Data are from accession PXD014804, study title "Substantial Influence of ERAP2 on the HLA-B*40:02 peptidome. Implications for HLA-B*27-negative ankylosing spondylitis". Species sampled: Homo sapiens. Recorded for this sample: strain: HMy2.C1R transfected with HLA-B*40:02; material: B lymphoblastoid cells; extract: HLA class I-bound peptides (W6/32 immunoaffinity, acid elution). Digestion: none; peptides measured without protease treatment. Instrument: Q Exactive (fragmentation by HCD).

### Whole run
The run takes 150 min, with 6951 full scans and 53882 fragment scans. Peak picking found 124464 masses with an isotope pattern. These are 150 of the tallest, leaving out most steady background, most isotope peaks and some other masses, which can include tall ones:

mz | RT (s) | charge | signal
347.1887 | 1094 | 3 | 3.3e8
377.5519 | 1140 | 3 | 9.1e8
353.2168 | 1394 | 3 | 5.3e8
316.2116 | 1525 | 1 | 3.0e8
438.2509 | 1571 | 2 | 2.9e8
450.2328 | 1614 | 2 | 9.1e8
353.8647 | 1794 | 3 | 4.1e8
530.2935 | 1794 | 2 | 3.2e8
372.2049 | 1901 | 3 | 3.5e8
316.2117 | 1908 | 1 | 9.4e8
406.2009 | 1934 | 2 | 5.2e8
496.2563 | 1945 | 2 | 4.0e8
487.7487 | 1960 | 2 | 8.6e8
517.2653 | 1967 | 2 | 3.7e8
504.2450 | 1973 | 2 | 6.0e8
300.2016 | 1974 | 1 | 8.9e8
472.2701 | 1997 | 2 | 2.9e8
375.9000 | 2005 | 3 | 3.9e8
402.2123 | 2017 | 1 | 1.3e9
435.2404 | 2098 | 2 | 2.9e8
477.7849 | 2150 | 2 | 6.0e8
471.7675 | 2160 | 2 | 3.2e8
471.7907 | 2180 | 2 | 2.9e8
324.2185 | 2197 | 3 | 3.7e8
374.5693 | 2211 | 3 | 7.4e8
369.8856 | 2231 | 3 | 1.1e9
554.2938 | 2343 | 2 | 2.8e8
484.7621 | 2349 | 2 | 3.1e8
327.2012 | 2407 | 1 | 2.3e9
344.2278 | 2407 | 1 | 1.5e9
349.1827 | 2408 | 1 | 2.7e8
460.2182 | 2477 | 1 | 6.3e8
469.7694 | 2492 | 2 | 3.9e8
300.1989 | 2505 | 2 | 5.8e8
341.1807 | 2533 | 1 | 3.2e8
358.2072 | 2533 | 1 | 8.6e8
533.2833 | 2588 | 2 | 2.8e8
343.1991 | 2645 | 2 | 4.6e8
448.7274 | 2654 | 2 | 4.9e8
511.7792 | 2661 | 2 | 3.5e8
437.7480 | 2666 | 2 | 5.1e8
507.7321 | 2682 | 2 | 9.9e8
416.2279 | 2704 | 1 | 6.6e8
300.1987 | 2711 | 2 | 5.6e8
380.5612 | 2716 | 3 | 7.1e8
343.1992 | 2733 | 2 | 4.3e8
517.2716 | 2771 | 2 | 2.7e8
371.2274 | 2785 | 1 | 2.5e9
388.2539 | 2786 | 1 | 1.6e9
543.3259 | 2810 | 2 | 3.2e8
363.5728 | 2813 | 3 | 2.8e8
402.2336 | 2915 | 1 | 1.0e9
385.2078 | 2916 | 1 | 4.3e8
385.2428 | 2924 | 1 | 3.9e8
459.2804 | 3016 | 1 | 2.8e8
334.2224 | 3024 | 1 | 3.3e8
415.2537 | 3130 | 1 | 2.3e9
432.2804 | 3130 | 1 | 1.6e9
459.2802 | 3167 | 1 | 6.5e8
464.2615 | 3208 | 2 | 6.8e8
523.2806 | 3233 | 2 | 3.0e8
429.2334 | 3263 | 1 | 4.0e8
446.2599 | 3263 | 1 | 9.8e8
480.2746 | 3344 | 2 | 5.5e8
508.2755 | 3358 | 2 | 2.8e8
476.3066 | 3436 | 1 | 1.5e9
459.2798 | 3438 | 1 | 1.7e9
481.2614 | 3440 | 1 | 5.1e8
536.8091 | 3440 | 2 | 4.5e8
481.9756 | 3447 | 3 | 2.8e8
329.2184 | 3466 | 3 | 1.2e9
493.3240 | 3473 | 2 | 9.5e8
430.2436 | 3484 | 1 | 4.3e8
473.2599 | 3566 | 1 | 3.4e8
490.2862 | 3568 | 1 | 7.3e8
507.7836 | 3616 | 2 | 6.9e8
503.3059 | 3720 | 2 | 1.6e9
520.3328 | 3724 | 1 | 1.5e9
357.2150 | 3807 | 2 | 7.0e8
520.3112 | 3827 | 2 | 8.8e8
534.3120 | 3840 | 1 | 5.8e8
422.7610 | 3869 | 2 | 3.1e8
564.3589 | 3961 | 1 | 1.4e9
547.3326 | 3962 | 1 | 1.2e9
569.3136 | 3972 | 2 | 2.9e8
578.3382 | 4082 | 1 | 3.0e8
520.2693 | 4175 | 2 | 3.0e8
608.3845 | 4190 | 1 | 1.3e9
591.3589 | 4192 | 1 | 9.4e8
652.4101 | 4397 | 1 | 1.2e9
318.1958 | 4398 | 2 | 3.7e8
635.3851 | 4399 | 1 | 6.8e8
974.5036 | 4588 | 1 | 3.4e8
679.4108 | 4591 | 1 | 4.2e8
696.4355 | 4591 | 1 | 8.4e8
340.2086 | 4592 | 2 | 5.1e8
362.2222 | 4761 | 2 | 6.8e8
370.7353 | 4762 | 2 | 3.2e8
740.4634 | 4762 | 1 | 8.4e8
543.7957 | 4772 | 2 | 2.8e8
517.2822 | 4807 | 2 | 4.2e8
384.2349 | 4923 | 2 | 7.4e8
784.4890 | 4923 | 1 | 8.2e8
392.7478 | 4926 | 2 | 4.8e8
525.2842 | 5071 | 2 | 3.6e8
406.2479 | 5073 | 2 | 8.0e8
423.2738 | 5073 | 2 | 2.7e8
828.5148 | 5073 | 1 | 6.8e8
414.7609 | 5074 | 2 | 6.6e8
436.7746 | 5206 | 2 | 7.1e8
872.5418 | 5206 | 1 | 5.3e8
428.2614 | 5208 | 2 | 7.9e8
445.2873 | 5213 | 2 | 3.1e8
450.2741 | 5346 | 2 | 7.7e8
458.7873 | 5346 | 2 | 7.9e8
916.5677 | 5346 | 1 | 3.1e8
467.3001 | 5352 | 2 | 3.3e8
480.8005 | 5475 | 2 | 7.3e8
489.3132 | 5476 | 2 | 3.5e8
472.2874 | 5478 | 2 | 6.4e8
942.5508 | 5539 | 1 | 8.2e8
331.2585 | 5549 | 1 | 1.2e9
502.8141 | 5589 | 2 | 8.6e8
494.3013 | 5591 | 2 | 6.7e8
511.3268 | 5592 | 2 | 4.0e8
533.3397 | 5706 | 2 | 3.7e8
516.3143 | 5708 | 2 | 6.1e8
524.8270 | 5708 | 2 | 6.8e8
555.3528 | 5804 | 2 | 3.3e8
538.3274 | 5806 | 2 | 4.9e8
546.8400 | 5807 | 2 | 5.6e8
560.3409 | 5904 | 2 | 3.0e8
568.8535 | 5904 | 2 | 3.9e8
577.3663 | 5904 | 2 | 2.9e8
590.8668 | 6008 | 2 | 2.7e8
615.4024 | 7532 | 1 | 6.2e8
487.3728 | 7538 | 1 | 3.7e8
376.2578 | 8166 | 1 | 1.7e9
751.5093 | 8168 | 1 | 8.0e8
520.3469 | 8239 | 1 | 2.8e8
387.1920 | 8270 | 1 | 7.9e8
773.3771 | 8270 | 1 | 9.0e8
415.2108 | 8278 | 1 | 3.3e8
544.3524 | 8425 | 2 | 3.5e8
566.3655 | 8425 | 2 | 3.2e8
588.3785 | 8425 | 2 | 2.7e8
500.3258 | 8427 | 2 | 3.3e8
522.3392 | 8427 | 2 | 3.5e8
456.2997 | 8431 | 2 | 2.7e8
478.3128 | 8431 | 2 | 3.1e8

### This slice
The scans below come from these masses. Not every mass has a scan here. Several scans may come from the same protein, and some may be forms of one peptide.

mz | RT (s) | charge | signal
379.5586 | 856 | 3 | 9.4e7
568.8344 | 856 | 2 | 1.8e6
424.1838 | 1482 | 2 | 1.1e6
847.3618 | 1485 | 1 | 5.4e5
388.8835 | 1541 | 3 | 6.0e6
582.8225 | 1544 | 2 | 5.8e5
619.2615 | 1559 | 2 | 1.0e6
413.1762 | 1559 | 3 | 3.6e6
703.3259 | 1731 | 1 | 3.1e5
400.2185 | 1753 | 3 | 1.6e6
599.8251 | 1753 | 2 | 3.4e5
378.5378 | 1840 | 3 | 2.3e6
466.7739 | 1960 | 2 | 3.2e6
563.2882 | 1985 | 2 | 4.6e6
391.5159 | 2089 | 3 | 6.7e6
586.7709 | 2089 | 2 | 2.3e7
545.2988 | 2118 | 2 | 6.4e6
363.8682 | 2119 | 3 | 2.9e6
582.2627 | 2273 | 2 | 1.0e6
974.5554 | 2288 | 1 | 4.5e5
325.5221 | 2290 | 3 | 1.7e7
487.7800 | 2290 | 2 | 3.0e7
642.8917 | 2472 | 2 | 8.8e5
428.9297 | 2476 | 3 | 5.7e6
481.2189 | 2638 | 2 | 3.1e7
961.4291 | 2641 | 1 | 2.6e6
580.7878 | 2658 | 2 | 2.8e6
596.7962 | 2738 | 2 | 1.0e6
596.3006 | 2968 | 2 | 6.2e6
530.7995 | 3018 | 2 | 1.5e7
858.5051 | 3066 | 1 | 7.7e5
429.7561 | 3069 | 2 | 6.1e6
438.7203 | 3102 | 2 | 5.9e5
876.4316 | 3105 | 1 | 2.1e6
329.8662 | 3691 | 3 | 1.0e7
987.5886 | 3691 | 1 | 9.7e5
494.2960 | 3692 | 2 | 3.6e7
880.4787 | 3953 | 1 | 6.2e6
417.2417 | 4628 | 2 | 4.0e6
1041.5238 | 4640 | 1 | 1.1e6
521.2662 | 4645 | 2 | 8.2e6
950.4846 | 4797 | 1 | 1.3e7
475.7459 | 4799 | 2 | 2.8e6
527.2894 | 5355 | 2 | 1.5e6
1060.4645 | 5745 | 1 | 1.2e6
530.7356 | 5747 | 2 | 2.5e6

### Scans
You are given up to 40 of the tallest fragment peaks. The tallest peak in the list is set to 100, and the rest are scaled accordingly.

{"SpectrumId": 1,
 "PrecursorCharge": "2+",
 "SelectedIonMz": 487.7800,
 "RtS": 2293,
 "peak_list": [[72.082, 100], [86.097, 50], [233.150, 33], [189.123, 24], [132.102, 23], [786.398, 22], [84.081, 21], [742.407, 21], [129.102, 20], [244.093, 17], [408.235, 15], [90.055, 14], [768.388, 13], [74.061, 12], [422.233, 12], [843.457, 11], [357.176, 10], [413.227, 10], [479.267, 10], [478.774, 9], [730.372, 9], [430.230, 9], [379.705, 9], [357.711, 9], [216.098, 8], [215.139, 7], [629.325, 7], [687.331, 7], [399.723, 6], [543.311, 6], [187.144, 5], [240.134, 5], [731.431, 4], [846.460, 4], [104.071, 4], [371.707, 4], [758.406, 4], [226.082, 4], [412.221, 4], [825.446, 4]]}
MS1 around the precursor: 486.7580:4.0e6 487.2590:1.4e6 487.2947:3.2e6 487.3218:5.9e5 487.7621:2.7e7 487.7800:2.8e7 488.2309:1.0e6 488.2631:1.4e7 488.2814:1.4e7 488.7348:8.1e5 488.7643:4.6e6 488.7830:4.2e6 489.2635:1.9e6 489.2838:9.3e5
Annotation: 132.102 = y1; 233.150 = y2; 846.460 = y8; 629.325 = b6; 742.407 = b7; 371.707 = b7(2+); 843.457 = b8; 422.233 = b8(2+); 215.139 = y2-18; 240.134 = b2-18; 825.446 = b8-18; 413.227 = b8-18(2+); 478.774 = precursor-18(2+); 479.267 = precursor-17(2+); 226.082 = internal GGE-18; 244.093 = internal GGE; 357.176 = internal GGEL; 74.061 = imm(T); 84.081 = imm(K-17); 86.097 = imm(L/I)
Likeliest peptide: KEKGGELTL
Conf.: 0.90
Could also be: KENKELTL, probability 0.05
Protein: E3 ubiquitin-protein ligase DTX3L (DTX3L, Q8TDB6)

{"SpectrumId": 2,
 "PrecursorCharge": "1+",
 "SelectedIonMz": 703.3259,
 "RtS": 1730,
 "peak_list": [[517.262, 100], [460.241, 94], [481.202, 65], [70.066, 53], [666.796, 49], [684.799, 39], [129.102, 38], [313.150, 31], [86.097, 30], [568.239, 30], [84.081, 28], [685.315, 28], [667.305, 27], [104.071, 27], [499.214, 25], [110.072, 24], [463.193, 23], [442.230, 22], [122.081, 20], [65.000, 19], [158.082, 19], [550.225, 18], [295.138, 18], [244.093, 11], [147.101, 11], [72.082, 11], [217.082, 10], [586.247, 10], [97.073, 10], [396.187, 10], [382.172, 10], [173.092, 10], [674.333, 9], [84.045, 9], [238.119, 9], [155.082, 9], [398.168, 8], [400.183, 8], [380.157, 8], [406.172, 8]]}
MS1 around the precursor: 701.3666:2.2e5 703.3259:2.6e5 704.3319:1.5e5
Annotation: 460.241 = y5; 517.262 = y6; 244.093 = b3; 398.168 = b5; 499.214 = b6; 586.247 = b7; 442.230 = y5-18; 380.157 = b5-18; 481.202 = b6-18; 568.239 = b7-18; 685.315 = precursor-18; 155.082 = internal GP; 313.150 = internal GPGT; 70.066 = imm(P); 72.082 = imm(V); 84.045 = imm(E-18)
Likeliest peptide: GEGPGTSV
Conf.: 0.99
Protein: Melanoma-associated antigen E1 (MAGEE1, Q9HCI5)

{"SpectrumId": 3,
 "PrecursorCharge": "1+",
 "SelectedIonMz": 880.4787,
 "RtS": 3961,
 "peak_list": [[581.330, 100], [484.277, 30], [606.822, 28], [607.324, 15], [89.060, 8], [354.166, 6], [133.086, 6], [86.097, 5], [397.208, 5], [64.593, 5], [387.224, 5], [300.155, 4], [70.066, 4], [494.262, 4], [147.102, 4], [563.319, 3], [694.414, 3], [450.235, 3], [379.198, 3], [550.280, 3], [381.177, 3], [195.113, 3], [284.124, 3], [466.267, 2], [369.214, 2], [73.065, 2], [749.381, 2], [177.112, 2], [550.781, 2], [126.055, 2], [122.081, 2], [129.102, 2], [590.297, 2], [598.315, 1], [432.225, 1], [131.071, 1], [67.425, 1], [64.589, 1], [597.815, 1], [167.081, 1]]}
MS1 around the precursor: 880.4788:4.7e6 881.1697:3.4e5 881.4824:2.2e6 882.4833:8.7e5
Annotation: 387.224 = y4; 484.277 = y5; 581.330 = y6; 694.414 = y7; 300.155 = b3; 397.208 = b4; 494.262 = b5; 749.381 = b8; 369.214 = y4-18; 466.267 = y5-18; 563.319 = y6-18; 379.198 = b4-18; 195.113 = internal PP; 450.235 = internal PPPSA; 70.066 = imm(P); 86.097 = imm(L/I)
Likeliest peptide: ADLPPPSAL
Conf.: 0.99
Protein: Endoplasmic reticulum membrane sensor NFE2L1 (NFE2L1, Q14494)

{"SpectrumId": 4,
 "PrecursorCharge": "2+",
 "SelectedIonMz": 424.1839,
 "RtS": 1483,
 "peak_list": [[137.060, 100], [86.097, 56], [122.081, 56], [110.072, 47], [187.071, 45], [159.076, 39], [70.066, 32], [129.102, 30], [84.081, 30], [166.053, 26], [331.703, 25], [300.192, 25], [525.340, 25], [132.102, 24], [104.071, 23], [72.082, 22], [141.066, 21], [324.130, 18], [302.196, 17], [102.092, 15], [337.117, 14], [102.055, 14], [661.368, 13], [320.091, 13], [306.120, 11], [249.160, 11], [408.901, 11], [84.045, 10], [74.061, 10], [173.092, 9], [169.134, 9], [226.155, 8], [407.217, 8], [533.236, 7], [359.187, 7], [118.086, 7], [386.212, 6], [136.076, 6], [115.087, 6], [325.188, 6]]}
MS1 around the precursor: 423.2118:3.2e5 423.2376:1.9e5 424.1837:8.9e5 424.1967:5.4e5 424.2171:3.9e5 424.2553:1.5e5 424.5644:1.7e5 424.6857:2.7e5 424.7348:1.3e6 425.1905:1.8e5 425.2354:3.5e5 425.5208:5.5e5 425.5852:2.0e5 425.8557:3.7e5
Annotation: 166.053 = y1; 337.117 = y3; 533.236 = y5; 187.071 = b2; 320.091 = y3-17; 159.076 = a2; 325.188 = internal AGPV; 70.066 = imm(P); 72.082 = imm(V); 84.045 = imm(E-18); 102.055 = imm(E)
Likeliest peptide: GEAGPVGNM(ox)
Conf.: 0.99
Protein: General transcription factor 3C polypeptide 2 (GTF3C2, Q8WUA4)

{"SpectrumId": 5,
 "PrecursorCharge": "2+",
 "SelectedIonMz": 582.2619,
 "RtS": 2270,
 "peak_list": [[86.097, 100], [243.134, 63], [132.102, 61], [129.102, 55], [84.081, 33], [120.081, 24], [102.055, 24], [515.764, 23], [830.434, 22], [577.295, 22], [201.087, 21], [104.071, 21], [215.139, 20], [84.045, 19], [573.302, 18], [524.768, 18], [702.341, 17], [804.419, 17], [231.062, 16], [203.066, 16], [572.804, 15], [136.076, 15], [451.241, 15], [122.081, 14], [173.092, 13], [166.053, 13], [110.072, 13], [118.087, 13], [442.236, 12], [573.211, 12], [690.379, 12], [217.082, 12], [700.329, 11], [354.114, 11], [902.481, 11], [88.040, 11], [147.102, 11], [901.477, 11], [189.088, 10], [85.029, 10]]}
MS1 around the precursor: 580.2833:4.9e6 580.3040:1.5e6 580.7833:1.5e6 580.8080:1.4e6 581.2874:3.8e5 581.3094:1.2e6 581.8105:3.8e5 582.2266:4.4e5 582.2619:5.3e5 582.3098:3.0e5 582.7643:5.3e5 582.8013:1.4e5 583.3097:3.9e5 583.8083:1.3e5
Annotation: 118.087 = y1; 577.295 = y5; 690.379 = y6; 804.419 = y7; 231.062 = b2; 88.040 = a1; 203.066 = a2; 84.045 = imm(E-18); 86.097 = imm(L/I); 102.055 = imm(E)
Likeliest peptide: DDENIRTSDV
Conf.: 0.95
Protein: Pleckstrin homology domain-containing family A member 2 (PLEKHA2, Q9HB19)

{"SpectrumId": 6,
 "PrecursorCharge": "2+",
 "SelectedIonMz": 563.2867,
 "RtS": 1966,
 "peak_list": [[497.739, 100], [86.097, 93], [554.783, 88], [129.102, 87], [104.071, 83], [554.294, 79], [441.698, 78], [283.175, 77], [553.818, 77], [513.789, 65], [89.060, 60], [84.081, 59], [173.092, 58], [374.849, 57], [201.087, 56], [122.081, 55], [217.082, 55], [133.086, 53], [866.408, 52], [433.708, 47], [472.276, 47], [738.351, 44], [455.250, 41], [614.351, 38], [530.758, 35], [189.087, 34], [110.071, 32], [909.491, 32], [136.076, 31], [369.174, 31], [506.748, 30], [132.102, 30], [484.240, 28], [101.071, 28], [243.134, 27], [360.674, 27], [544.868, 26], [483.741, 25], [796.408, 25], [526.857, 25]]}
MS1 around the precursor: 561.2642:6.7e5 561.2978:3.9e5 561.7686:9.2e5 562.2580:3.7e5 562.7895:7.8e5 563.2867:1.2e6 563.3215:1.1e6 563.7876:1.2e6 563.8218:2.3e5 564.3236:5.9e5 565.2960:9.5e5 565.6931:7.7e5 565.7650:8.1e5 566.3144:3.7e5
Annotation: 132.102 = y1; 796.408 = y6; 909.491 = y7; 455.250 = y7(2+); 217.082 = b2; 738.351 = b6; 866.408 = b7; 433.708 = b7(2+); 497.739 = b8(2+); 243.134 = y2-17; 360.674 = b6-18(2+); 189.087 = a2; 86.097 = imm(L/I); 101.071 = imm(Q); 110.071 = imm(H)
Likeliest peptide: SELDRHQQL
Conf.: 0.99
Protein: RWD domain-containing protein 2A (RWDD2A, Q9UIY3)

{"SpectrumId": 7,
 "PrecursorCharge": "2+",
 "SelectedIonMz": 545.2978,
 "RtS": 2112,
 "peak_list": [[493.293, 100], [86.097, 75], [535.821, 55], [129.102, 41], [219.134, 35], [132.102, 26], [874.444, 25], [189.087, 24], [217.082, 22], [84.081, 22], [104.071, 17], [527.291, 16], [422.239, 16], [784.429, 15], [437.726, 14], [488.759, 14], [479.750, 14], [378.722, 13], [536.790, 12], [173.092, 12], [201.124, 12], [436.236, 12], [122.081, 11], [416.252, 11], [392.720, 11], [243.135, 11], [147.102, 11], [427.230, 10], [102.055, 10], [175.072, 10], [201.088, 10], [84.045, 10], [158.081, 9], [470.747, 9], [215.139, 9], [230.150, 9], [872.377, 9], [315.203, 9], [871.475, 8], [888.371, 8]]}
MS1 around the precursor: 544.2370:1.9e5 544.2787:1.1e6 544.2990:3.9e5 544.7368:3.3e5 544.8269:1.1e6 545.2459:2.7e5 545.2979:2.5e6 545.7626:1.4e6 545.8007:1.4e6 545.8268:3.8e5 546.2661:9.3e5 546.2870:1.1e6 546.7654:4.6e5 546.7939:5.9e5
Annotation: 132.102 = y1; 219.134 = y2; 784.429 = b6; 392.720 = b6(2+); 436.236 = b7(2+); 479.750 = b8(2+); 201.124 = y2-18; 427.230 = b7-18(2+); 470.747 = b8-18(2+); 536.790 = precursor-17(2+); 84.045 = imm(E-18); 84.081 = imm(K-17); 86.097 = imm(L/I); 102.055 = imm(E)
Likeliest peptide: REKEQLSSL
Conf.: 0.90
Protein: Transcription initiation factor TFIID subunit 7 (TAF7, Q15545)

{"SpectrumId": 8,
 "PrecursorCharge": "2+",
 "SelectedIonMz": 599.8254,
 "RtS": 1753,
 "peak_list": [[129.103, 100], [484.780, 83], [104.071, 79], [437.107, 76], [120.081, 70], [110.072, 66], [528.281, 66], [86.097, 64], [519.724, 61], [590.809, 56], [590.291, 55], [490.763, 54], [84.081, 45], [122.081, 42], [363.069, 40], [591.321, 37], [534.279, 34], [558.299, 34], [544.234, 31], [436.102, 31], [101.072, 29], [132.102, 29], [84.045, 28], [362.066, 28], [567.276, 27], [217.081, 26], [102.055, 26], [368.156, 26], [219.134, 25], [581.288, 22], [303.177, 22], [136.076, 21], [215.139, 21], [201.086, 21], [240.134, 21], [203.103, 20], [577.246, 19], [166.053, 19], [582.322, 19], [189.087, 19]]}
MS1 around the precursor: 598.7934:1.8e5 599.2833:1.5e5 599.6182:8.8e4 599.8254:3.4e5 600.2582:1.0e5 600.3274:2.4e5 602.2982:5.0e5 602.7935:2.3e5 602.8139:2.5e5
Annotation: 132.102 = y1; 219.134 = y2; 484.780 = y8(2+); 368.156 = b3; 490.763 = b8(2+); 534.279 = b9(2+); 203.103 = a2; 84.045 = imm(E-18); 84.081 = imm(K-17); 86.097 = imm(L/I); 102.055 = imm(E); 110.072 = imm(H)
Likeliest peptide: TEHKNKLESL
Conf.: 0.90
Protein: BAR/IMD domain-containing adapter protein 2-like 1 (BAIAP2L1, Q9UHR4)

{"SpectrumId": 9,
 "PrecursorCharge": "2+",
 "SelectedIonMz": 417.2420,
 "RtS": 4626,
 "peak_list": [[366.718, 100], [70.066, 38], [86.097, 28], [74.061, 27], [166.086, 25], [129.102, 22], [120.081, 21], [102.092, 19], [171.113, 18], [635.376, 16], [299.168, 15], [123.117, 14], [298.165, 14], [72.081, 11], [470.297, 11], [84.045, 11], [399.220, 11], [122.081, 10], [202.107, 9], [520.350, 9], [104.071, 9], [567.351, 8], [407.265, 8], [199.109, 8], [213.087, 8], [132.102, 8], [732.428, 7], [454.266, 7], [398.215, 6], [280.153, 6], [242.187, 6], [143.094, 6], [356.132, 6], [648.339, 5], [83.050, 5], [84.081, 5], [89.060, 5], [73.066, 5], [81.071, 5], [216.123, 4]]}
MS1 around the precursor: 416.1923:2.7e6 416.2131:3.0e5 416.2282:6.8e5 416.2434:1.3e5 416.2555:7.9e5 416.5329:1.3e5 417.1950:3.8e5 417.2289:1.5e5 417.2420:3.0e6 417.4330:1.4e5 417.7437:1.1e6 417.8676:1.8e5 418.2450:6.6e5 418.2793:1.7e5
Annotation: no ion series assigned
Likeliest peptide: unidentified

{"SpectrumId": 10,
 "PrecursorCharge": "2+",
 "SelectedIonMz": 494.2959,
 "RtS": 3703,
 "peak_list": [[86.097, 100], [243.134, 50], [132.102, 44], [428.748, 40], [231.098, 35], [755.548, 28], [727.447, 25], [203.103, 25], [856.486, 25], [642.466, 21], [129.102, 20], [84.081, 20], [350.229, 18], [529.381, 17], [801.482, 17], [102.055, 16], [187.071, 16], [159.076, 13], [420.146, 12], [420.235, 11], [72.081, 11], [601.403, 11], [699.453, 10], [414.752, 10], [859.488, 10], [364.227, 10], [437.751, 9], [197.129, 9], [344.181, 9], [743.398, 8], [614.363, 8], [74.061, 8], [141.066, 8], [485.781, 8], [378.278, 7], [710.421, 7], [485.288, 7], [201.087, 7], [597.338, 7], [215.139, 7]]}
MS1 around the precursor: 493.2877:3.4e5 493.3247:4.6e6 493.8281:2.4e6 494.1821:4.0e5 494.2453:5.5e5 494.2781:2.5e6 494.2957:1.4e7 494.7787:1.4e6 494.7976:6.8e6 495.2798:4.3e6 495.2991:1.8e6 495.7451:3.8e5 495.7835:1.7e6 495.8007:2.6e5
Annotation: 132.102 = y1; 859.488 = y7; 614.363 = b5; 727.447 = b6; 364.227 = b6(2+); 856.486 = b7; 428.748 = b7(2+); 243.134 = y2-18; 597.338 = b5-17; 710.421 = b6-17; 420.235 = b7-17(2+); 699.453 = a6; 485.288 = precursor-18(2+); 485.781 = precursor-17(2+); 197.129 = internal LT-18; 215.139 = internal LT; 74.061 = imm(T); 84.081 = imm(K-17); 86.097 = imm(L/I); 102.055 = imm(E)
Likeliest peptide: KDRLTIEL
Conf.: 0.99
Protein: Transcription initiation factor TFIID subunit 7 (TAF7, Q15545)
Probable second peptide in the scan: TELLIRKL/2 at m/z 493.32, with 231.098 = b2; 344.181 = b3; 529.381 = y4; 642.466 = y5; 755.548 = y6

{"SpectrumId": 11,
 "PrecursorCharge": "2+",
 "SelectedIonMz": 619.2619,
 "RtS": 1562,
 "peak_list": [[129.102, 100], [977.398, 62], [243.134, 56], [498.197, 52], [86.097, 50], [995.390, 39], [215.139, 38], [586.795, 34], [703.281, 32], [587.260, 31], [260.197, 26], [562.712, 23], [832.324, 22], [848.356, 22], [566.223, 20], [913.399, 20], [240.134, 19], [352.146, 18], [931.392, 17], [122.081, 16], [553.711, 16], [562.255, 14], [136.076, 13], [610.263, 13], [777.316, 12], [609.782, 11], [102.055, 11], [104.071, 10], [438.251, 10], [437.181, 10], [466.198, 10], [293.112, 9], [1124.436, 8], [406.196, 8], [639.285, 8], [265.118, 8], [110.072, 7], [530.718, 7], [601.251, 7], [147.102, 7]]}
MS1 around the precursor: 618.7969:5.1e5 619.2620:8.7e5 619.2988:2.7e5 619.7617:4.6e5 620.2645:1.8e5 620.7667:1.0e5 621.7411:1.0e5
Annotation: 437.181 = y3; 566.223 = y4; 703.281 = y5; 352.146 = y5(2+); 832.324 = y6; 995.390 = y7; 498.197 = y7(2+); 1124.436 = y8; 243.134 = b2; 406.196 = b3; 639.285 = y5-64; 931.392 = y7-64; 466.198 = y7-64(2+); 553.711 = y8-18(2+); 215.139 = a2; 587.260 = precursor-64(2+); 265.118 = internal EY-28; 293.112 = internal EY; 86.097 = imm(L/I); 102.055 = imm(E); 110.072 = imm(H); 136.076 = imm(Y)
Likeliest peptide: IEYEHERDM(ox)
Conf.: 0.99
Protein: U1 small nuclear ribonucleoprotein 70 kDa (SNRNP70, P08621)

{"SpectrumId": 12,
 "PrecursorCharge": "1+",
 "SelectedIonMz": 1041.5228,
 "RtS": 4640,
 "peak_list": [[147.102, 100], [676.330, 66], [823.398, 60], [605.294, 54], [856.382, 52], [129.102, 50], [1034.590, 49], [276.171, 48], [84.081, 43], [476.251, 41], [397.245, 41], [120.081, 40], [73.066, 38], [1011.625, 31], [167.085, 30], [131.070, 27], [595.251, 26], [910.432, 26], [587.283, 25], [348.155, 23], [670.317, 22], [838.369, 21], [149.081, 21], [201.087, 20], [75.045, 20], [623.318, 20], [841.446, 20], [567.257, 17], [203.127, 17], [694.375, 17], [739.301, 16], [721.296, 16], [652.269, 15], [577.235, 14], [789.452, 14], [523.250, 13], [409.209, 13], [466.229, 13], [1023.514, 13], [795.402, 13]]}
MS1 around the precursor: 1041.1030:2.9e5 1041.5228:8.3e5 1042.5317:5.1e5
Annotation: 694.375 = y6; 841.446 = y7; 201.087 = b2; 348.155 = b3; 476.251 = b4; 605.294 = b5; 676.330 = b6; 823.398 = b7; 910.432 = b8; 587.283 = b5-18; 795.402 = a7; 1023.514 = precursor-18; 84.081 = imm(K-17); 120.081 = imm(F)
Likeliest peptide: AEFKEAFSL
Conf.: 0.99
Protein: Calmodulin-1 (CALM1, P0DP23)

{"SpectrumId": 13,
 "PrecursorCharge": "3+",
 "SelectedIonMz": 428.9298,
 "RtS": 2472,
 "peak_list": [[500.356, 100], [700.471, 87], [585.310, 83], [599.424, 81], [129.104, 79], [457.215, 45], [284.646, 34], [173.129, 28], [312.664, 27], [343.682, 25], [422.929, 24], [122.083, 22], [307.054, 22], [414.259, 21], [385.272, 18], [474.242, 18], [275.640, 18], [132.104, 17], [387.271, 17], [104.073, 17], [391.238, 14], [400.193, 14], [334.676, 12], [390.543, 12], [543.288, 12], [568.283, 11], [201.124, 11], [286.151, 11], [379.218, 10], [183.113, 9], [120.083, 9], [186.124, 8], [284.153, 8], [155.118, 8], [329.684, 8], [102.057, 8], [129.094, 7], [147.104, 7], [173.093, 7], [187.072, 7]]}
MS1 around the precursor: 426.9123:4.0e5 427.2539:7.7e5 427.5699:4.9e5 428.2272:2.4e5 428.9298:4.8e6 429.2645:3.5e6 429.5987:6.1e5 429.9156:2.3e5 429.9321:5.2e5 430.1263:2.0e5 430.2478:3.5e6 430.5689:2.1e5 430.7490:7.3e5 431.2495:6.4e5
Annotation: 132.104 = y1; 387.271 = y3; 500.356 = y4; 599.424 = y5; 700.471 = y6; 286.151 = b2; 400.193 = b3; 457.215 = b4; 585.310 = b5; 343.682 = b6(2+); 568.283 = b5-17; 284.153 = b5-18(2+); 284.646 = b5-17(2+); 334.676 = b6-18(2+); 422.929 = precursor-18(3+); 173.129 = internal TV-28; 183.113 = internal TV-18; 186.124 = internal GK; 201.124 = internal TV
Likeliest peptide: RENGKTVIRVL
Conf.: 0.99
Protein: Proteasome subunit alpha type-4 (PSMA4, P25789)

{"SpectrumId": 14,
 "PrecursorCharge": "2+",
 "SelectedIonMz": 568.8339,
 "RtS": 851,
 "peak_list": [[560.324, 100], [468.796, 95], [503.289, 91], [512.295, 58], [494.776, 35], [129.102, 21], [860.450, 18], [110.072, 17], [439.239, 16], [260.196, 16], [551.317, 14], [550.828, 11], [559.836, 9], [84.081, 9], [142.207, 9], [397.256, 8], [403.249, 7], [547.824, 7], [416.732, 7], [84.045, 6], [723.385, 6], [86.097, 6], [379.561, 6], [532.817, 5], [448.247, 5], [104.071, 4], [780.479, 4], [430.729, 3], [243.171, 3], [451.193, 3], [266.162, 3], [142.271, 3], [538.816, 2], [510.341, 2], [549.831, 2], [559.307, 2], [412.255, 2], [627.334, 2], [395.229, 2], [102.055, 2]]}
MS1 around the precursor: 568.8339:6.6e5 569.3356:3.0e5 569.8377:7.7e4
Annotation: 260.196 = y2; 397.256 = y3; 510.341 = y4; 780.479 = y6; 468.796 = y7(2+); 627.334 = b5; 439.239 = b7(2+); 503.289 = b8(2+); 243.171 = y2-17; 723.385 = b6-17; 860.450 = b7-17; 430.729 = b7-17(2+); 494.776 = b8-17(2+); 559.836 = precursor-18(2+); 560.324 = precursor-17(2+); 266.162 = internal HK; 84.045 = imm(E-18); 84.081 = imm(K-17); 86.097 = imm(L/I); 102.055 = imm(E); 110.072 = imm(H)
Likeliest peptide: AERRNIHKL
Conf.: 0.99
Protein: Proteasome subunit alpha type-4 (PSMA4, P25789)

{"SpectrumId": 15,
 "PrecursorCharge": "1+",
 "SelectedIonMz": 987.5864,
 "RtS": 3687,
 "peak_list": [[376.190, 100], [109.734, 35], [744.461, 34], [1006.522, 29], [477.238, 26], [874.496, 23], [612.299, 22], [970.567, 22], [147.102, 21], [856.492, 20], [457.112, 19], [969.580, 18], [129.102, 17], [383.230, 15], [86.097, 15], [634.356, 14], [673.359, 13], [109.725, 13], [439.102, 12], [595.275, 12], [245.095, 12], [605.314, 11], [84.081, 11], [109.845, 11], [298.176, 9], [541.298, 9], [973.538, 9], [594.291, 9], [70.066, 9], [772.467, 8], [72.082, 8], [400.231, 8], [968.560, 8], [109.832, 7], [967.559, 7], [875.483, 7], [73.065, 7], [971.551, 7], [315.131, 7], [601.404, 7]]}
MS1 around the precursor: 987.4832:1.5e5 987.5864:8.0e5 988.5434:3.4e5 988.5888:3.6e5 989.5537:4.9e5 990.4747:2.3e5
Annotation: 744.461 = y6; 400.231 = b3; 856.492 = b7; 969.580 = precursor-18; 970.567 = precursor-17; 84.081 = imm(K-17); 86.097 = imm(L/I)
Likeliest peptide: KDRLTIEL
Conf.: 0.90
Protein: Transcription initiation factor TFIID subunit 7 (TAF7, Q15545)

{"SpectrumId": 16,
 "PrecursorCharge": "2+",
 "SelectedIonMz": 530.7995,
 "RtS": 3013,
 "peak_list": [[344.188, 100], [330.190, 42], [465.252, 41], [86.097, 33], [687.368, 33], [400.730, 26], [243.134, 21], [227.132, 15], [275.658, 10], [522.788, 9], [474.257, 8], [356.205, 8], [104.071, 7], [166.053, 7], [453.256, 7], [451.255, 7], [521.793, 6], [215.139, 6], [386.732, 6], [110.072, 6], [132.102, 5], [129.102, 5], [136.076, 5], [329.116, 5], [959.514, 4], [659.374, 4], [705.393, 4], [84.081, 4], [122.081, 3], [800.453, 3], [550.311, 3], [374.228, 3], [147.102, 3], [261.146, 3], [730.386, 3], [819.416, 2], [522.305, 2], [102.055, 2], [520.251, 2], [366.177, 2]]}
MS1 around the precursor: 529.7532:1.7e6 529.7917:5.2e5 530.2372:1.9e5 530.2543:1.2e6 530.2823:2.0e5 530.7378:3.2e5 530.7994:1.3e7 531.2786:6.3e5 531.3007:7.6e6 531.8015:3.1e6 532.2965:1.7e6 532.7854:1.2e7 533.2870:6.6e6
Annotation: 132.102 = y1; 261.146 = y2; 374.228 = y3; 705.393 = y6; 356.205 = b3; 453.256 = b4; 227.132 = b4(2+); 550.311 = b5; 275.658 = b5(2+); 687.368 = b6; 344.188 = b6(2+); 800.453 = b7; 400.730 = b7(2+); 465.252 = b8(2+); 243.134 = y2-18; 659.374 = a6; 521.793 = precursor-18(2+); 86.097 = imm(L/I); 102.055 = imm(E); 110.072 = imm(H)
Likeliest peptide: RQAPPHIEL
Conf.: 0.99
Protein: PALM2-AKAP2 fusion protein (PALM2AKAP2, Q9Y2D5)

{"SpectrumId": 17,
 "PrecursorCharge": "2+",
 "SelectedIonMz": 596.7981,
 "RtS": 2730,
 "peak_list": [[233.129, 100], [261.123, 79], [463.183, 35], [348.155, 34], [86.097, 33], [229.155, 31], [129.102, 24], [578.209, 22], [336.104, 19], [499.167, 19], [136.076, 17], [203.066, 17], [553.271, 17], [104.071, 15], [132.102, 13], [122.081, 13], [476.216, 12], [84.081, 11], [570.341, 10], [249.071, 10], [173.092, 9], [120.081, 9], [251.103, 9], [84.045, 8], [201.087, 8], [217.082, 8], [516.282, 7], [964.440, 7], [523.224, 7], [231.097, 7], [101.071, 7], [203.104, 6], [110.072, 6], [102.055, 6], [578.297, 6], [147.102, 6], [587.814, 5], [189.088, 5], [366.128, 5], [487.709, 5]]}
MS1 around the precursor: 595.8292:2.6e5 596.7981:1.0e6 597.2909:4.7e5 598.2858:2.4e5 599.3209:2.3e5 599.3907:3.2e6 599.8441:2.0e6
Annotation: 132.102 = y1; 229.155 = y2; 217.082 = b2; 964.440 = b8; 189.088 = a2; 84.045 = imm(E-18); 84.081 = imm(K-17); 86.097 = imm(L/I); 101.071 = imm(Q); 102.055 = imm(E); 120.081 = imm(F)
Likeliest peptide: SEFQKNTEPL
Conf.: 0.55
Could also be: something else, probability 0.45
Protein: E3 ubiquitin-protein ligase DTX3L (DTX3L, Q8TDB6), if the peptide is right

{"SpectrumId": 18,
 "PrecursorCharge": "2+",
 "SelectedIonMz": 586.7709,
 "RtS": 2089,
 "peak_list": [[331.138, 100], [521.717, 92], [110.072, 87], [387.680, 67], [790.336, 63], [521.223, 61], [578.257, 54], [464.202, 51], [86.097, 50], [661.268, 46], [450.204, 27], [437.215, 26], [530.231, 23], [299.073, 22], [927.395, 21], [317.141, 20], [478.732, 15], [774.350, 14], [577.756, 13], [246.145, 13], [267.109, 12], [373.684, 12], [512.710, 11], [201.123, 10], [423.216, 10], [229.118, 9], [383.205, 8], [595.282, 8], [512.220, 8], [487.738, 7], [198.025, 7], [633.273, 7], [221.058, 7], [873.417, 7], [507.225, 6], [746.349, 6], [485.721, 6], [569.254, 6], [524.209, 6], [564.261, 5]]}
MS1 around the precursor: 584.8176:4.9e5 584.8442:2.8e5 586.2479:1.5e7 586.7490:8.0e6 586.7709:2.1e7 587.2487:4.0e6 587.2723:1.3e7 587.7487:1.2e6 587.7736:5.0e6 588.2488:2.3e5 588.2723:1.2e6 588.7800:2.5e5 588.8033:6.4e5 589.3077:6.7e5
Annotation: 246.145 = y2; 383.205 = y3; 595.282 = y5; 578.257 = b4; 790.336 = b6; 927.395 = b7; 464.202 = b7(2+); 521.223 = b8(2+); 229.118 = y2-17; 512.220 = b8-18(2+); 512.710 = b8-17(2+); 86.097 = imm(L/I); 110.072 = imm(H)
Likeliest peptide: REYEPDHNL
Conf.: 0.99
Protein: Zinc finger protein 343 (ZNF343, Q6P1L6)

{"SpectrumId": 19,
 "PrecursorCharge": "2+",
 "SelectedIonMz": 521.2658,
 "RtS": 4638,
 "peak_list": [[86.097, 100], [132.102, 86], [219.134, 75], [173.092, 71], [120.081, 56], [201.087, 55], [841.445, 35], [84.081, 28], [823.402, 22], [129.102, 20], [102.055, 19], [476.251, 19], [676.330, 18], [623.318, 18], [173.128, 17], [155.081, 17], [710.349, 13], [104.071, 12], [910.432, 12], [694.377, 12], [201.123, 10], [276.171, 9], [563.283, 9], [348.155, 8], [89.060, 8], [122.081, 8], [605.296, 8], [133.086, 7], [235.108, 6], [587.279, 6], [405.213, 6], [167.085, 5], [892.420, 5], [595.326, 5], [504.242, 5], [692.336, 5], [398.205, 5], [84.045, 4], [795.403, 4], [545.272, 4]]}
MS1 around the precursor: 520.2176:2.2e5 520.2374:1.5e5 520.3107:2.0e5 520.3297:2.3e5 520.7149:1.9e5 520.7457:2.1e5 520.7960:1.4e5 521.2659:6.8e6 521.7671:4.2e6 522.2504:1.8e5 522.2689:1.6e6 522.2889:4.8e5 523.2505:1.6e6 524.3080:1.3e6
Same neutral mass as scan 12, at another charge and at about the same time. Recurring here: that scan's b3, b4, b5, b6, b7, b8, y6 and y7.
Annotation: 132.102 = y1; 219.134 = y2; 694.377 = y6; 841.445 = y7; 201.087 = b2; 348.155 = b3; 476.251 = b4; 605.296 = b5; 676.330 = b6; 823.402 = b7; 910.432 = b8; 201.123 = y2-18; 587.279 = b5-18; 892.420 = b8-18; 173.092 = a2; 795.403 = a7; 235.108 = internal FS; 276.171 = internal FK; 405.213 = internal EFK; 84.045 = imm(E-18); 84.081 = imm(K-17); 86.097 = imm(L/I); 102.055 = imm(E); 120.081 = imm(F)
Likeliest peptide: AEFKEAFSL
Conf.: 0.99
Protein: Calmodulin-1 (CALM1, P0DP23)

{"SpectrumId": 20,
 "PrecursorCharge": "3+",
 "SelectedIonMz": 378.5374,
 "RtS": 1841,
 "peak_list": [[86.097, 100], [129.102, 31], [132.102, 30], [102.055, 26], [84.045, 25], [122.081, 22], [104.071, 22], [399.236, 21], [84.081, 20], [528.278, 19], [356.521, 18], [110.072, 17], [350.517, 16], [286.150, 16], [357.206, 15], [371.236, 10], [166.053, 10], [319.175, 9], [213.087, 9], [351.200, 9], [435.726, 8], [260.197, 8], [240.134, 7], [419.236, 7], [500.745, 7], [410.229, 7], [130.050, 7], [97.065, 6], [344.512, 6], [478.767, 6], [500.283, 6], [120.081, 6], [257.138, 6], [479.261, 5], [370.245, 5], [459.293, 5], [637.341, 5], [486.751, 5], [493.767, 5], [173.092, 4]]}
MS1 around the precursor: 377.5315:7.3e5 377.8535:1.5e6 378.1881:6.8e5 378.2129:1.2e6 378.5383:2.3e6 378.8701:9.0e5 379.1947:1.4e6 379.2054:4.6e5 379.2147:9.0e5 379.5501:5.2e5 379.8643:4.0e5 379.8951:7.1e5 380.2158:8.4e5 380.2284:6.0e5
Annotation: 132.102 = y1; 260.197 = y2; 459.293 = y4; 286.150 = b2; 399.236 = b3; 528.278 = b4; 370.245 = y3-18; 371.236 = a3; 500.283 = a4; 357.206 = precursor-64(3+); 84.045 = imm(E-18); 84.081 = imm(K-17); 86.097 = imm(L/I); 102.055 = imm(E)
Likeliest peptide: REIEM(ox)AQKL
Conf.: 0.99
Protein: Focal adhesion kinase 1 (PTK2, Q05397)

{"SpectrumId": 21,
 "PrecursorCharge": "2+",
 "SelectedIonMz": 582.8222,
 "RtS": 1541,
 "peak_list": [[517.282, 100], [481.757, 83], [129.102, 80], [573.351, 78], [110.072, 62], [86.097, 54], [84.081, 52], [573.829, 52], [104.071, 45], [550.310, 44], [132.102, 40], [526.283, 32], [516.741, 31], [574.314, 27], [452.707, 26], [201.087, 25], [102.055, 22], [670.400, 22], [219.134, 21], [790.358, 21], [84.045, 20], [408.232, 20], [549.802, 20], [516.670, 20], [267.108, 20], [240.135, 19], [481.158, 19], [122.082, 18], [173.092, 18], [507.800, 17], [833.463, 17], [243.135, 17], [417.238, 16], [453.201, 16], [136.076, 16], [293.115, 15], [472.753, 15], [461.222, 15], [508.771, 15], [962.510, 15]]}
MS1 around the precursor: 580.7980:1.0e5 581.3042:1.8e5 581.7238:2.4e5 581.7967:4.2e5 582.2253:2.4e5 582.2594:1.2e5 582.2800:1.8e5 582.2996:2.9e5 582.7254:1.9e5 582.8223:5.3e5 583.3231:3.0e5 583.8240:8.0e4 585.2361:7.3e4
Annotation: 132.102 = y1; 670.400 = b5; 833.463 = b6; 417.238 = b6(2+); 962.510 = b7; 481.757 = b7(2+); 517.282 = b8(2+); 408.232 = b6-18(2+); 472.753 = b7-18(2+); 574.314 = precursor-17(2+); 84.045 = imm(E-18); 84.081 = imm(K-17); 86.097 = imm(L/I); 102.055 = imm(E); 136.076 = imm(Y)
Likeliest peptide: REKQKYEAL
Conf.: 0.99
Protein: Spliceosome-associated protein CWC27 homolog (CWC27, Q6UX04)

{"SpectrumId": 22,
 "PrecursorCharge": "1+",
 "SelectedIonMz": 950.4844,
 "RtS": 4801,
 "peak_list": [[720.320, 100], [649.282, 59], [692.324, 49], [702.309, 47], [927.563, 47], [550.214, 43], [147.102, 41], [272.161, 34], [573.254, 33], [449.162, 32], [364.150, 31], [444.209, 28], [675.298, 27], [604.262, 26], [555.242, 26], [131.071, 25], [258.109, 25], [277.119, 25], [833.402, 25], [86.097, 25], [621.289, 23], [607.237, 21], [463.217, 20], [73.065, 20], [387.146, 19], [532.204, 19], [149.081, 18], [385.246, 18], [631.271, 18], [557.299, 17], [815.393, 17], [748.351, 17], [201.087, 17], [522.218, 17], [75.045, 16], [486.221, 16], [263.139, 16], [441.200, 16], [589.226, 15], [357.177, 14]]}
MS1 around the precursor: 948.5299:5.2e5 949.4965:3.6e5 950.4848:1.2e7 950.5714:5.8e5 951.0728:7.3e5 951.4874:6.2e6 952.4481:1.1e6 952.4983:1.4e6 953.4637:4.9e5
Annotation: 277.119 = b2; 449.162 = b4; 550.214 = b5; 607.237 = b6; 720.320 = b7; 833.402 = b8; 532.204 = b5-18; 589.226 = b6-18; 702.309 = b7-18; 815.393 = b8-18; 522.218 = a5; 692.324 = a7; 272.161 = internal TGL; 385.246 = internal TGLI; 86.097 = imm(L/I)
Likeliest peptide: FEGDTGLIV
Conf.: 0.99
Protein: Transcription elongation factor SPT5 (SUPT5H, O00267)

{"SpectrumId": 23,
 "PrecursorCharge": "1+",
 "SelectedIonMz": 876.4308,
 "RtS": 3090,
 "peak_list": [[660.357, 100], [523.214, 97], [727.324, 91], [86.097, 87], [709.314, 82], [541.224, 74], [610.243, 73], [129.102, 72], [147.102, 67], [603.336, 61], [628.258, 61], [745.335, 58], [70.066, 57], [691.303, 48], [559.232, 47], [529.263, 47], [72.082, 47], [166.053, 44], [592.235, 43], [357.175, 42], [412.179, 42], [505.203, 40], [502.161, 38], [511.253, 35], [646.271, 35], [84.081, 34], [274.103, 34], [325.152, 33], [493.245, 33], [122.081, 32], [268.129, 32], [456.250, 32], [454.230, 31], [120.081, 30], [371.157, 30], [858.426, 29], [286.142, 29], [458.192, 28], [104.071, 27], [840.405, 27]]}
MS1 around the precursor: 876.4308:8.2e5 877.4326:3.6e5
Annotation: 603.336 = y6; 660.357 = y7; 274.103 = b3; 371.157 = b4; 458.192 = b5; 559.232 = b6; 646.271 = b7; 745.335 = b8; 541.224 = b6-18; 628.258 = b7-18; 727.324 = b8-18; 858.426 = precursor-18; 268.129 = internal PST-18; 286.142 = internal PST; 70.066 = imm(P); 72.082 = imm(V); 86.097 = imm(L/I)
Likeliest peptide: SEGPSTSVL
Conf.: 0.99
Protein: Melanoma-associated antigen E1 (MAGEE1, Q9HCI5)

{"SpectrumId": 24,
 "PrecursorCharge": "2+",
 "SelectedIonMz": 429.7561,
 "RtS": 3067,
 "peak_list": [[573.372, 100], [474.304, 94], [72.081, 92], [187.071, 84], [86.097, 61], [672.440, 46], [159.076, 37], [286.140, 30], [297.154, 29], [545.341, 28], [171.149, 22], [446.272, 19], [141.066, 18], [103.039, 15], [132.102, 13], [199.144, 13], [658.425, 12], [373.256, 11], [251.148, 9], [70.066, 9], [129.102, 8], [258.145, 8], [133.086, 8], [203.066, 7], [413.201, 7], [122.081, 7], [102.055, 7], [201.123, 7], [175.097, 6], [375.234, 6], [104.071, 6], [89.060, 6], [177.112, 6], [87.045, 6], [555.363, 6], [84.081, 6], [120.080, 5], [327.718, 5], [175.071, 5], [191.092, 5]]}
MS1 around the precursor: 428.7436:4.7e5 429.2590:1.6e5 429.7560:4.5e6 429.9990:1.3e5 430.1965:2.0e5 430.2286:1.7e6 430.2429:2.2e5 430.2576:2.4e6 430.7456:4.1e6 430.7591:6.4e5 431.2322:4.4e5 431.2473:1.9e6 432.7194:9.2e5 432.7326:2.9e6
Annotation: 373.256 = y3; 474.304 = y4; 573.372 = y5; 672.440 = y6; 187.071 = b2; 286.140 = b3; 555.363 = y5-18; 327.718 = y6-18(2+); 159.076 = a2; 258.145 = a3; 171.149 = internal VV-28; 199.144 = internal VV; 201.123 = internal VT; 72.081 = imm(V); 102.055 = imm(E)
Likeliest peptide: GEVVTVRV
Conf.: 0.99
Protein: Golgi resident protein GCP60 (ACBD3, Q9H3P7)

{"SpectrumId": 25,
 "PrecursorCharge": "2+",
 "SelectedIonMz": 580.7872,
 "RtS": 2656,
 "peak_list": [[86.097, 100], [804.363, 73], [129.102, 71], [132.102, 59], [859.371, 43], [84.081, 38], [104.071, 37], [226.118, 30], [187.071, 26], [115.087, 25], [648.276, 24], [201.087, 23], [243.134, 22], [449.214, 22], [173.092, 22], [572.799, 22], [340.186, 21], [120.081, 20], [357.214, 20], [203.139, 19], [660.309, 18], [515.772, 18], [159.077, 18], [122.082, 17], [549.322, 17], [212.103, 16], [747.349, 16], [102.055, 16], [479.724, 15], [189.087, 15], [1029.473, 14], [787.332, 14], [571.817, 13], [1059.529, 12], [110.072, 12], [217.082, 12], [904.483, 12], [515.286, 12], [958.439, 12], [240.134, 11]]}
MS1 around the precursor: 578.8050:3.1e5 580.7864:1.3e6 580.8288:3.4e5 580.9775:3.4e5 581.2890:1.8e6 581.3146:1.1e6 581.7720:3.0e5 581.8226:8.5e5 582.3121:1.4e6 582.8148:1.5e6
Annotation: 132.102 = y1; 357.214 = y3; 449.214 = b3; 660.309 = b5; 804.363 = b7; 1029.473 = b9; 243.134 = y2-17; 340.186 = y3-17; 787.332 = b7-17; 86.097 = imm(L/I); 102.055 = imm(E)
Likeliest peptide: REYPNSGPQL
Conf.: 0.99
Protein: E3 ubiquitin-protein ligase SHPRH (SHPRH, Q149N8)

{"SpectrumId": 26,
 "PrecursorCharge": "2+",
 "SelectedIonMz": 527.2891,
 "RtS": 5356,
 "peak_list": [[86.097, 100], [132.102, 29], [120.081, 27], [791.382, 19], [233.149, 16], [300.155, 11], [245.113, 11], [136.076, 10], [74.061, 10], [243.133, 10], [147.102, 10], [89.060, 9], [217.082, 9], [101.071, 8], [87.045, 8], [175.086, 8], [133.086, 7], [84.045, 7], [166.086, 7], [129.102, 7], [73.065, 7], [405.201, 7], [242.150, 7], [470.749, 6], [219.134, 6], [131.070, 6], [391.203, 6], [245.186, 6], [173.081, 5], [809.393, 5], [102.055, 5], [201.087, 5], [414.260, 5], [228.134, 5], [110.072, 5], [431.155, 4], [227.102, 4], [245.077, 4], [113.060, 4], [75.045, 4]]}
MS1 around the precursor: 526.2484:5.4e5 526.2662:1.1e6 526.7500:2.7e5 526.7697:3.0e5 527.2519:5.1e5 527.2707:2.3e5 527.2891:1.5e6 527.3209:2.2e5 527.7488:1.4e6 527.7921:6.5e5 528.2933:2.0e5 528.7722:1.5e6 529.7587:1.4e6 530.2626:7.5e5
Annotation: 132.102 = y1; 245.186 = y2; 414.260 = y7(2+); 431.155 = b4; 809.393 = b7; 405.201 = b7(2+); 791.382 = b7-18; 84.045 = a1; 86.097 = imm(L/I); 101.071 = imm(Q); 110.072 = imm(H); 120.081 = imm(F)
Likeliest peptide: (pyro)-QDFGLKHLL
Conf.: 0.80
Could also be: something else, probability 0.20
Protein: F-box/LRR-repeat protein 16 (FBXL16, Q8N461), if the peptide is right

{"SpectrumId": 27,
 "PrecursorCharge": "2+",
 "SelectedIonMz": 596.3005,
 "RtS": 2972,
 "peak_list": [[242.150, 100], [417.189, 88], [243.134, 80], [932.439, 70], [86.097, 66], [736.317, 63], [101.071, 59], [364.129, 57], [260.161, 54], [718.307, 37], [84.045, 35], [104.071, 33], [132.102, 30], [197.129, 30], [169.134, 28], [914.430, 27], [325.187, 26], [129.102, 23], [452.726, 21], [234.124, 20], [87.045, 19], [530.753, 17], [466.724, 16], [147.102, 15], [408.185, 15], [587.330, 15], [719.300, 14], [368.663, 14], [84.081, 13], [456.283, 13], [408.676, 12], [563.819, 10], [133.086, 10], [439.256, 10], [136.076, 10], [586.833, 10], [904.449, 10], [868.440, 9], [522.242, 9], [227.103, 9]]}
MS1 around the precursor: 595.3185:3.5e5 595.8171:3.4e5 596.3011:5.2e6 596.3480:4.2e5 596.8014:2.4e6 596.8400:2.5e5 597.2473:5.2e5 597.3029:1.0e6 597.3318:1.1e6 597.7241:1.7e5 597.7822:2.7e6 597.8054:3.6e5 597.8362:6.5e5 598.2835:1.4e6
Annotation: no ion series assigned
Likeliest peptide: no peptide assigned

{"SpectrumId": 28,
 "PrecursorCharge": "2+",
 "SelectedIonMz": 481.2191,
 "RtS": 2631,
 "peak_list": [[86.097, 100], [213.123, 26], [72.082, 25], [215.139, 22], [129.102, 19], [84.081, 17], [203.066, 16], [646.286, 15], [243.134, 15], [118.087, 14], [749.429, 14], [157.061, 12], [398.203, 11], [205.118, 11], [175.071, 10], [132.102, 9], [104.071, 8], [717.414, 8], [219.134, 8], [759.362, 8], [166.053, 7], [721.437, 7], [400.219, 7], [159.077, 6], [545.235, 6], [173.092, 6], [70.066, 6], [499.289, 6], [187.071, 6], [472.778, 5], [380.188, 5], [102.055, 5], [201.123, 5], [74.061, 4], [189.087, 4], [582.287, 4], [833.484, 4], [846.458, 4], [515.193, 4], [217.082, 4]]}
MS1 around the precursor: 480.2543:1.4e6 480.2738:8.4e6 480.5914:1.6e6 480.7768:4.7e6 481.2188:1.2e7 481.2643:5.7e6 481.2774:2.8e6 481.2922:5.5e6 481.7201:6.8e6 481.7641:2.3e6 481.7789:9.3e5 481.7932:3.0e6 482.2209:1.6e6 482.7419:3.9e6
Annotation: 132.102 = y1; 398.203 = y3; 545.235 = y4; 646.286 = y5; 759.362 = y6; 380.188 = y6(2+); 203.066 = b2; 243.134 = y2-18; 582.287 = y5-64; 175.071 = a2; 215.139 = internal LT; 515.193 = internal TM(ox)HE; 74.061 = imm(T); 86.097 = imm(L/I); 102.055 = imm(E)
Likeliest peptide: SDLTM(ox)HEL
Conf.: 0.99
Protein: Transcription elongation factor SPT5 (SUPT5H, O00267)

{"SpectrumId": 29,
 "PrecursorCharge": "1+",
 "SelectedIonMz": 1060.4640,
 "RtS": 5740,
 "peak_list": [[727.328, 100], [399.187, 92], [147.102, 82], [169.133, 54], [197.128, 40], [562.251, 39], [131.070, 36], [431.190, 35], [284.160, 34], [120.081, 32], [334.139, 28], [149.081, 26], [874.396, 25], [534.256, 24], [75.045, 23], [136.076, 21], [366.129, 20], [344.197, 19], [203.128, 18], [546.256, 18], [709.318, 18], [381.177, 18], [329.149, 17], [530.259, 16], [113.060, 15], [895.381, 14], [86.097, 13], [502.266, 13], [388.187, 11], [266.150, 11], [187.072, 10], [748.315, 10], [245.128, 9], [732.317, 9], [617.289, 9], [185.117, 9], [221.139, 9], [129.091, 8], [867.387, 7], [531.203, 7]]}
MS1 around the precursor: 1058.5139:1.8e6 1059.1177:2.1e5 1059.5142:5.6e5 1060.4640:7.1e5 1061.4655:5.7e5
Annotation: 329.149 = y2; 531.203 = y4; 727.328 = y6; 874.396 = y7; 187.072 = b2; 334.139 = b3; 431.190 = b4; 530.259 = b5; 617.289 = b6; 732.317 = b7; 895.381 = b8; 709.318 = y6-18; 502.266 = a5; 867.387 = a8; 266.150 = internal PVS-18; 284.160 = internal PVS; 344.197 = internal FPV; 366.129 = internal SDY; 399.187 = internal PVSD; 562.251 = internal PVSDY; 120.081 = imm(F); 136.076 = imm(Y)
Likeliest peptide: GEFPVSDYF
Conf.: 0.99
Protein: Transmembrane protein 201 (TMEM201, Q5SNT2)

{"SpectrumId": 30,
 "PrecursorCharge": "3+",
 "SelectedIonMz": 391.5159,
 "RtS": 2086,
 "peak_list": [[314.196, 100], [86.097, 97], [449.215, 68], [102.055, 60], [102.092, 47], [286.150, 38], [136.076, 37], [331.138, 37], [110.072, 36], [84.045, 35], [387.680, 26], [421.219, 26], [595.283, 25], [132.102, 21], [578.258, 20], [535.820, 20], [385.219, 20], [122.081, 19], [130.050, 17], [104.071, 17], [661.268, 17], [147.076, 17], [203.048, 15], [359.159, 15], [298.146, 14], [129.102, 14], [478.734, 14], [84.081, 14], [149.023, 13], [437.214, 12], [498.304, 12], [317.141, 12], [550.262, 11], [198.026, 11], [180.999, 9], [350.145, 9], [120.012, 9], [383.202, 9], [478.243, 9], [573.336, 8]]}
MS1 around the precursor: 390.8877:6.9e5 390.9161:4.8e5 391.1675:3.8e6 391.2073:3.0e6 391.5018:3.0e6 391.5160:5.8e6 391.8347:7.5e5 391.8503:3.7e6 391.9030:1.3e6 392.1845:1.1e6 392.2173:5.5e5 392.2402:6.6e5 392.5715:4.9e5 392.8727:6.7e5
The same neutral mass as scan 18, at another charge and at about the same time. The peaks in common include that scan's b4, y3 and y5.
Annotation: 132.102 = y1; 383.202 = y3; 595.283 = y5; 298.146 = y5(2+); 286.150 = b2; 449.215 = b3; 578.258 = b4; 421.219 = a3; 550.262 = a4; 350.145 = internal PDH; 84.045 = imm(E-18); 86.097 = imm(L/I); 102.055 = imm(E); 110.072 = imm(H); 136.076 = imm(Y)
Likeliest peptide: REYEPDHNL
Conf.: 0.99
Protein: Zinc finger protein 343 (ZNF343, Q6P1L6)

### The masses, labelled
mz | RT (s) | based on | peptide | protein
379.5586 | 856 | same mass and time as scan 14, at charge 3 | AERRNIHKL | PSMA4
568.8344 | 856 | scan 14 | AERRNIHKL | PSMA4
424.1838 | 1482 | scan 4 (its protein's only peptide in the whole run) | GEAGPVGNM(ox) | GTF3C2 (rests on one peptide)
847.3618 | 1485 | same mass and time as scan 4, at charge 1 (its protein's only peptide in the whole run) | GEAGPVGNM(ox) | GTF3C2 (rests on one peptide)
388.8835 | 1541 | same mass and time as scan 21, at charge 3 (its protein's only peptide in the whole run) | REKQKYEAL | CWC27 (rests on one peptide)
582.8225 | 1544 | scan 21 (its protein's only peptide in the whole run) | REKQKYEAL | CWC27 (rests on one peptide)
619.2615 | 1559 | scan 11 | IEYEHERDM(ox) | SNRNP70
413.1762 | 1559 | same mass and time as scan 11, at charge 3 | IEYEHERDM(ox) | SNRNP70
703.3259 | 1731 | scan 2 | GEGPGTSV | MAGEE1
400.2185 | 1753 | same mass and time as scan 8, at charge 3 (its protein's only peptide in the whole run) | TEHKNKLESL | BAIAP2L1 (rests on one peptide)
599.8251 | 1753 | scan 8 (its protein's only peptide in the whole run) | TEHKNKLESL | BAIAP2L1 (rests on one peptide)
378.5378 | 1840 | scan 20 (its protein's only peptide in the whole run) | REIEM(ox)AQKL | PTK2 (rests on one peptide)
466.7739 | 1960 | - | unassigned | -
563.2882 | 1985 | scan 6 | SELDRHQQL | RWDD2A
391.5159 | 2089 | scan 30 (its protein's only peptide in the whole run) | REYEPDHNL | ZNF343 (rests on one peptide)
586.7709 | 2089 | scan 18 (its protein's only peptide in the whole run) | REYEPDHNL | ZNF343 (rests on one peptide)
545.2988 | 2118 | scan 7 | REKEQLSSL | TAF7
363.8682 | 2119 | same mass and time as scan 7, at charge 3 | REKEQLSSL | TAF7
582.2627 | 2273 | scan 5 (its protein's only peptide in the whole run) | DDENIRTSDV | PLEKHA2 (rests on one peptide)
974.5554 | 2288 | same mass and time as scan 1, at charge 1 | KEKGGELTL | DTX3L
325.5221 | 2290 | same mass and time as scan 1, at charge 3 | KEKGGELTL | DTX3L
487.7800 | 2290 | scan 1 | KEKGGELTL | DTX3L
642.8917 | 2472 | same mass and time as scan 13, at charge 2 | RENGKTVIRVL | PSMA4
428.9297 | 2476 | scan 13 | RENGKTVIRVL | PSMA4
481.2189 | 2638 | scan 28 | SDLTM(ox)HEL | SUPT5H
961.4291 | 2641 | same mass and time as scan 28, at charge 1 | SDLTM(ox)HEL | SUPT5H
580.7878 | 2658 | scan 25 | REYPNSGPQL | SHPRH
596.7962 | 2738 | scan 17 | SEFQKNTEPL (uncertain) | DTX3L, if the peptide is right
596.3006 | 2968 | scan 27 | unassigned | -
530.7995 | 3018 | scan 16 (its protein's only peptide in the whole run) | RQAPPHIEL | PALM2AKAP2 (rests on one peptide)
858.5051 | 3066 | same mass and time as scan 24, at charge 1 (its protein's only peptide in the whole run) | GEVVTVRV | ACBD3 (rests on one peptide)
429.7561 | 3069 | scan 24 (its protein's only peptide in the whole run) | GEVVTVRV | ACBD3 (rests on one peptide)
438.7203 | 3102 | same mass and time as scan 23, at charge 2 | SEGPSTSVL | MAGEE1
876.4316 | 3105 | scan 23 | SEGPSTSVL | MAGEE1
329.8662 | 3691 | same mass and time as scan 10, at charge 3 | KDRLTIEL | TAF7
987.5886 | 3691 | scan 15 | KDRLTIEL | TAF7
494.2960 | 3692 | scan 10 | KDRLTIEL | TAF7
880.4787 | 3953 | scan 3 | ADLPPPSAL | NFE2L1
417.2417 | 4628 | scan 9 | unassigned | -
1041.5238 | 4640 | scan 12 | AEFKEAFSL | CALM1
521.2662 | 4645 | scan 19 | AEFKEAFSL | CALM1
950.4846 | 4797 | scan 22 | FEGDTGLIV | SUPT5H
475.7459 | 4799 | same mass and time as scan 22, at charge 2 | FEGDTGLIV | SUPT5H
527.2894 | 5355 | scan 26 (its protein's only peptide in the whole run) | (pyro)-QDFGLKHLL (uncertain) | FBXL16, if the peptide is right (rests on one peptide)
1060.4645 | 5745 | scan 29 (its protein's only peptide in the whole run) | GEFPVSDYF | TMEM201 (rests on one peptide)
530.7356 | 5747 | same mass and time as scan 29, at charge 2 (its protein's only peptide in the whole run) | GEFPVSDYF | TMEM201 (rests on one peptide)

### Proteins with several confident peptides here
- Scans 2 and 23: 2 peptides of Melanoma-associated antigen E1 (MAGEE1, Q9HCI5). These scans cover residues 61-69 and 205-212 of its 957 residues.
- Scans 7, 10 and 15: 2 peptides of Transcription initiation factor TFIID subunit 7 (TAF7, Q15545). These scans cover residues 40-47 and 331-339 of its 349 residues.
- Scans 13 and 14: 2 peptides of Proteasome subunit alpha type-4 (PSMA4, P25789). These scans cover residues 47-55 and 218-228 of its 261 residues.
- Scans 22 and 28: 2 peptides of Transcription elongation factor SPT5 (SUPT5H, O00267). These scans cover residues 485-493 and 504-511 of its 1087 residues.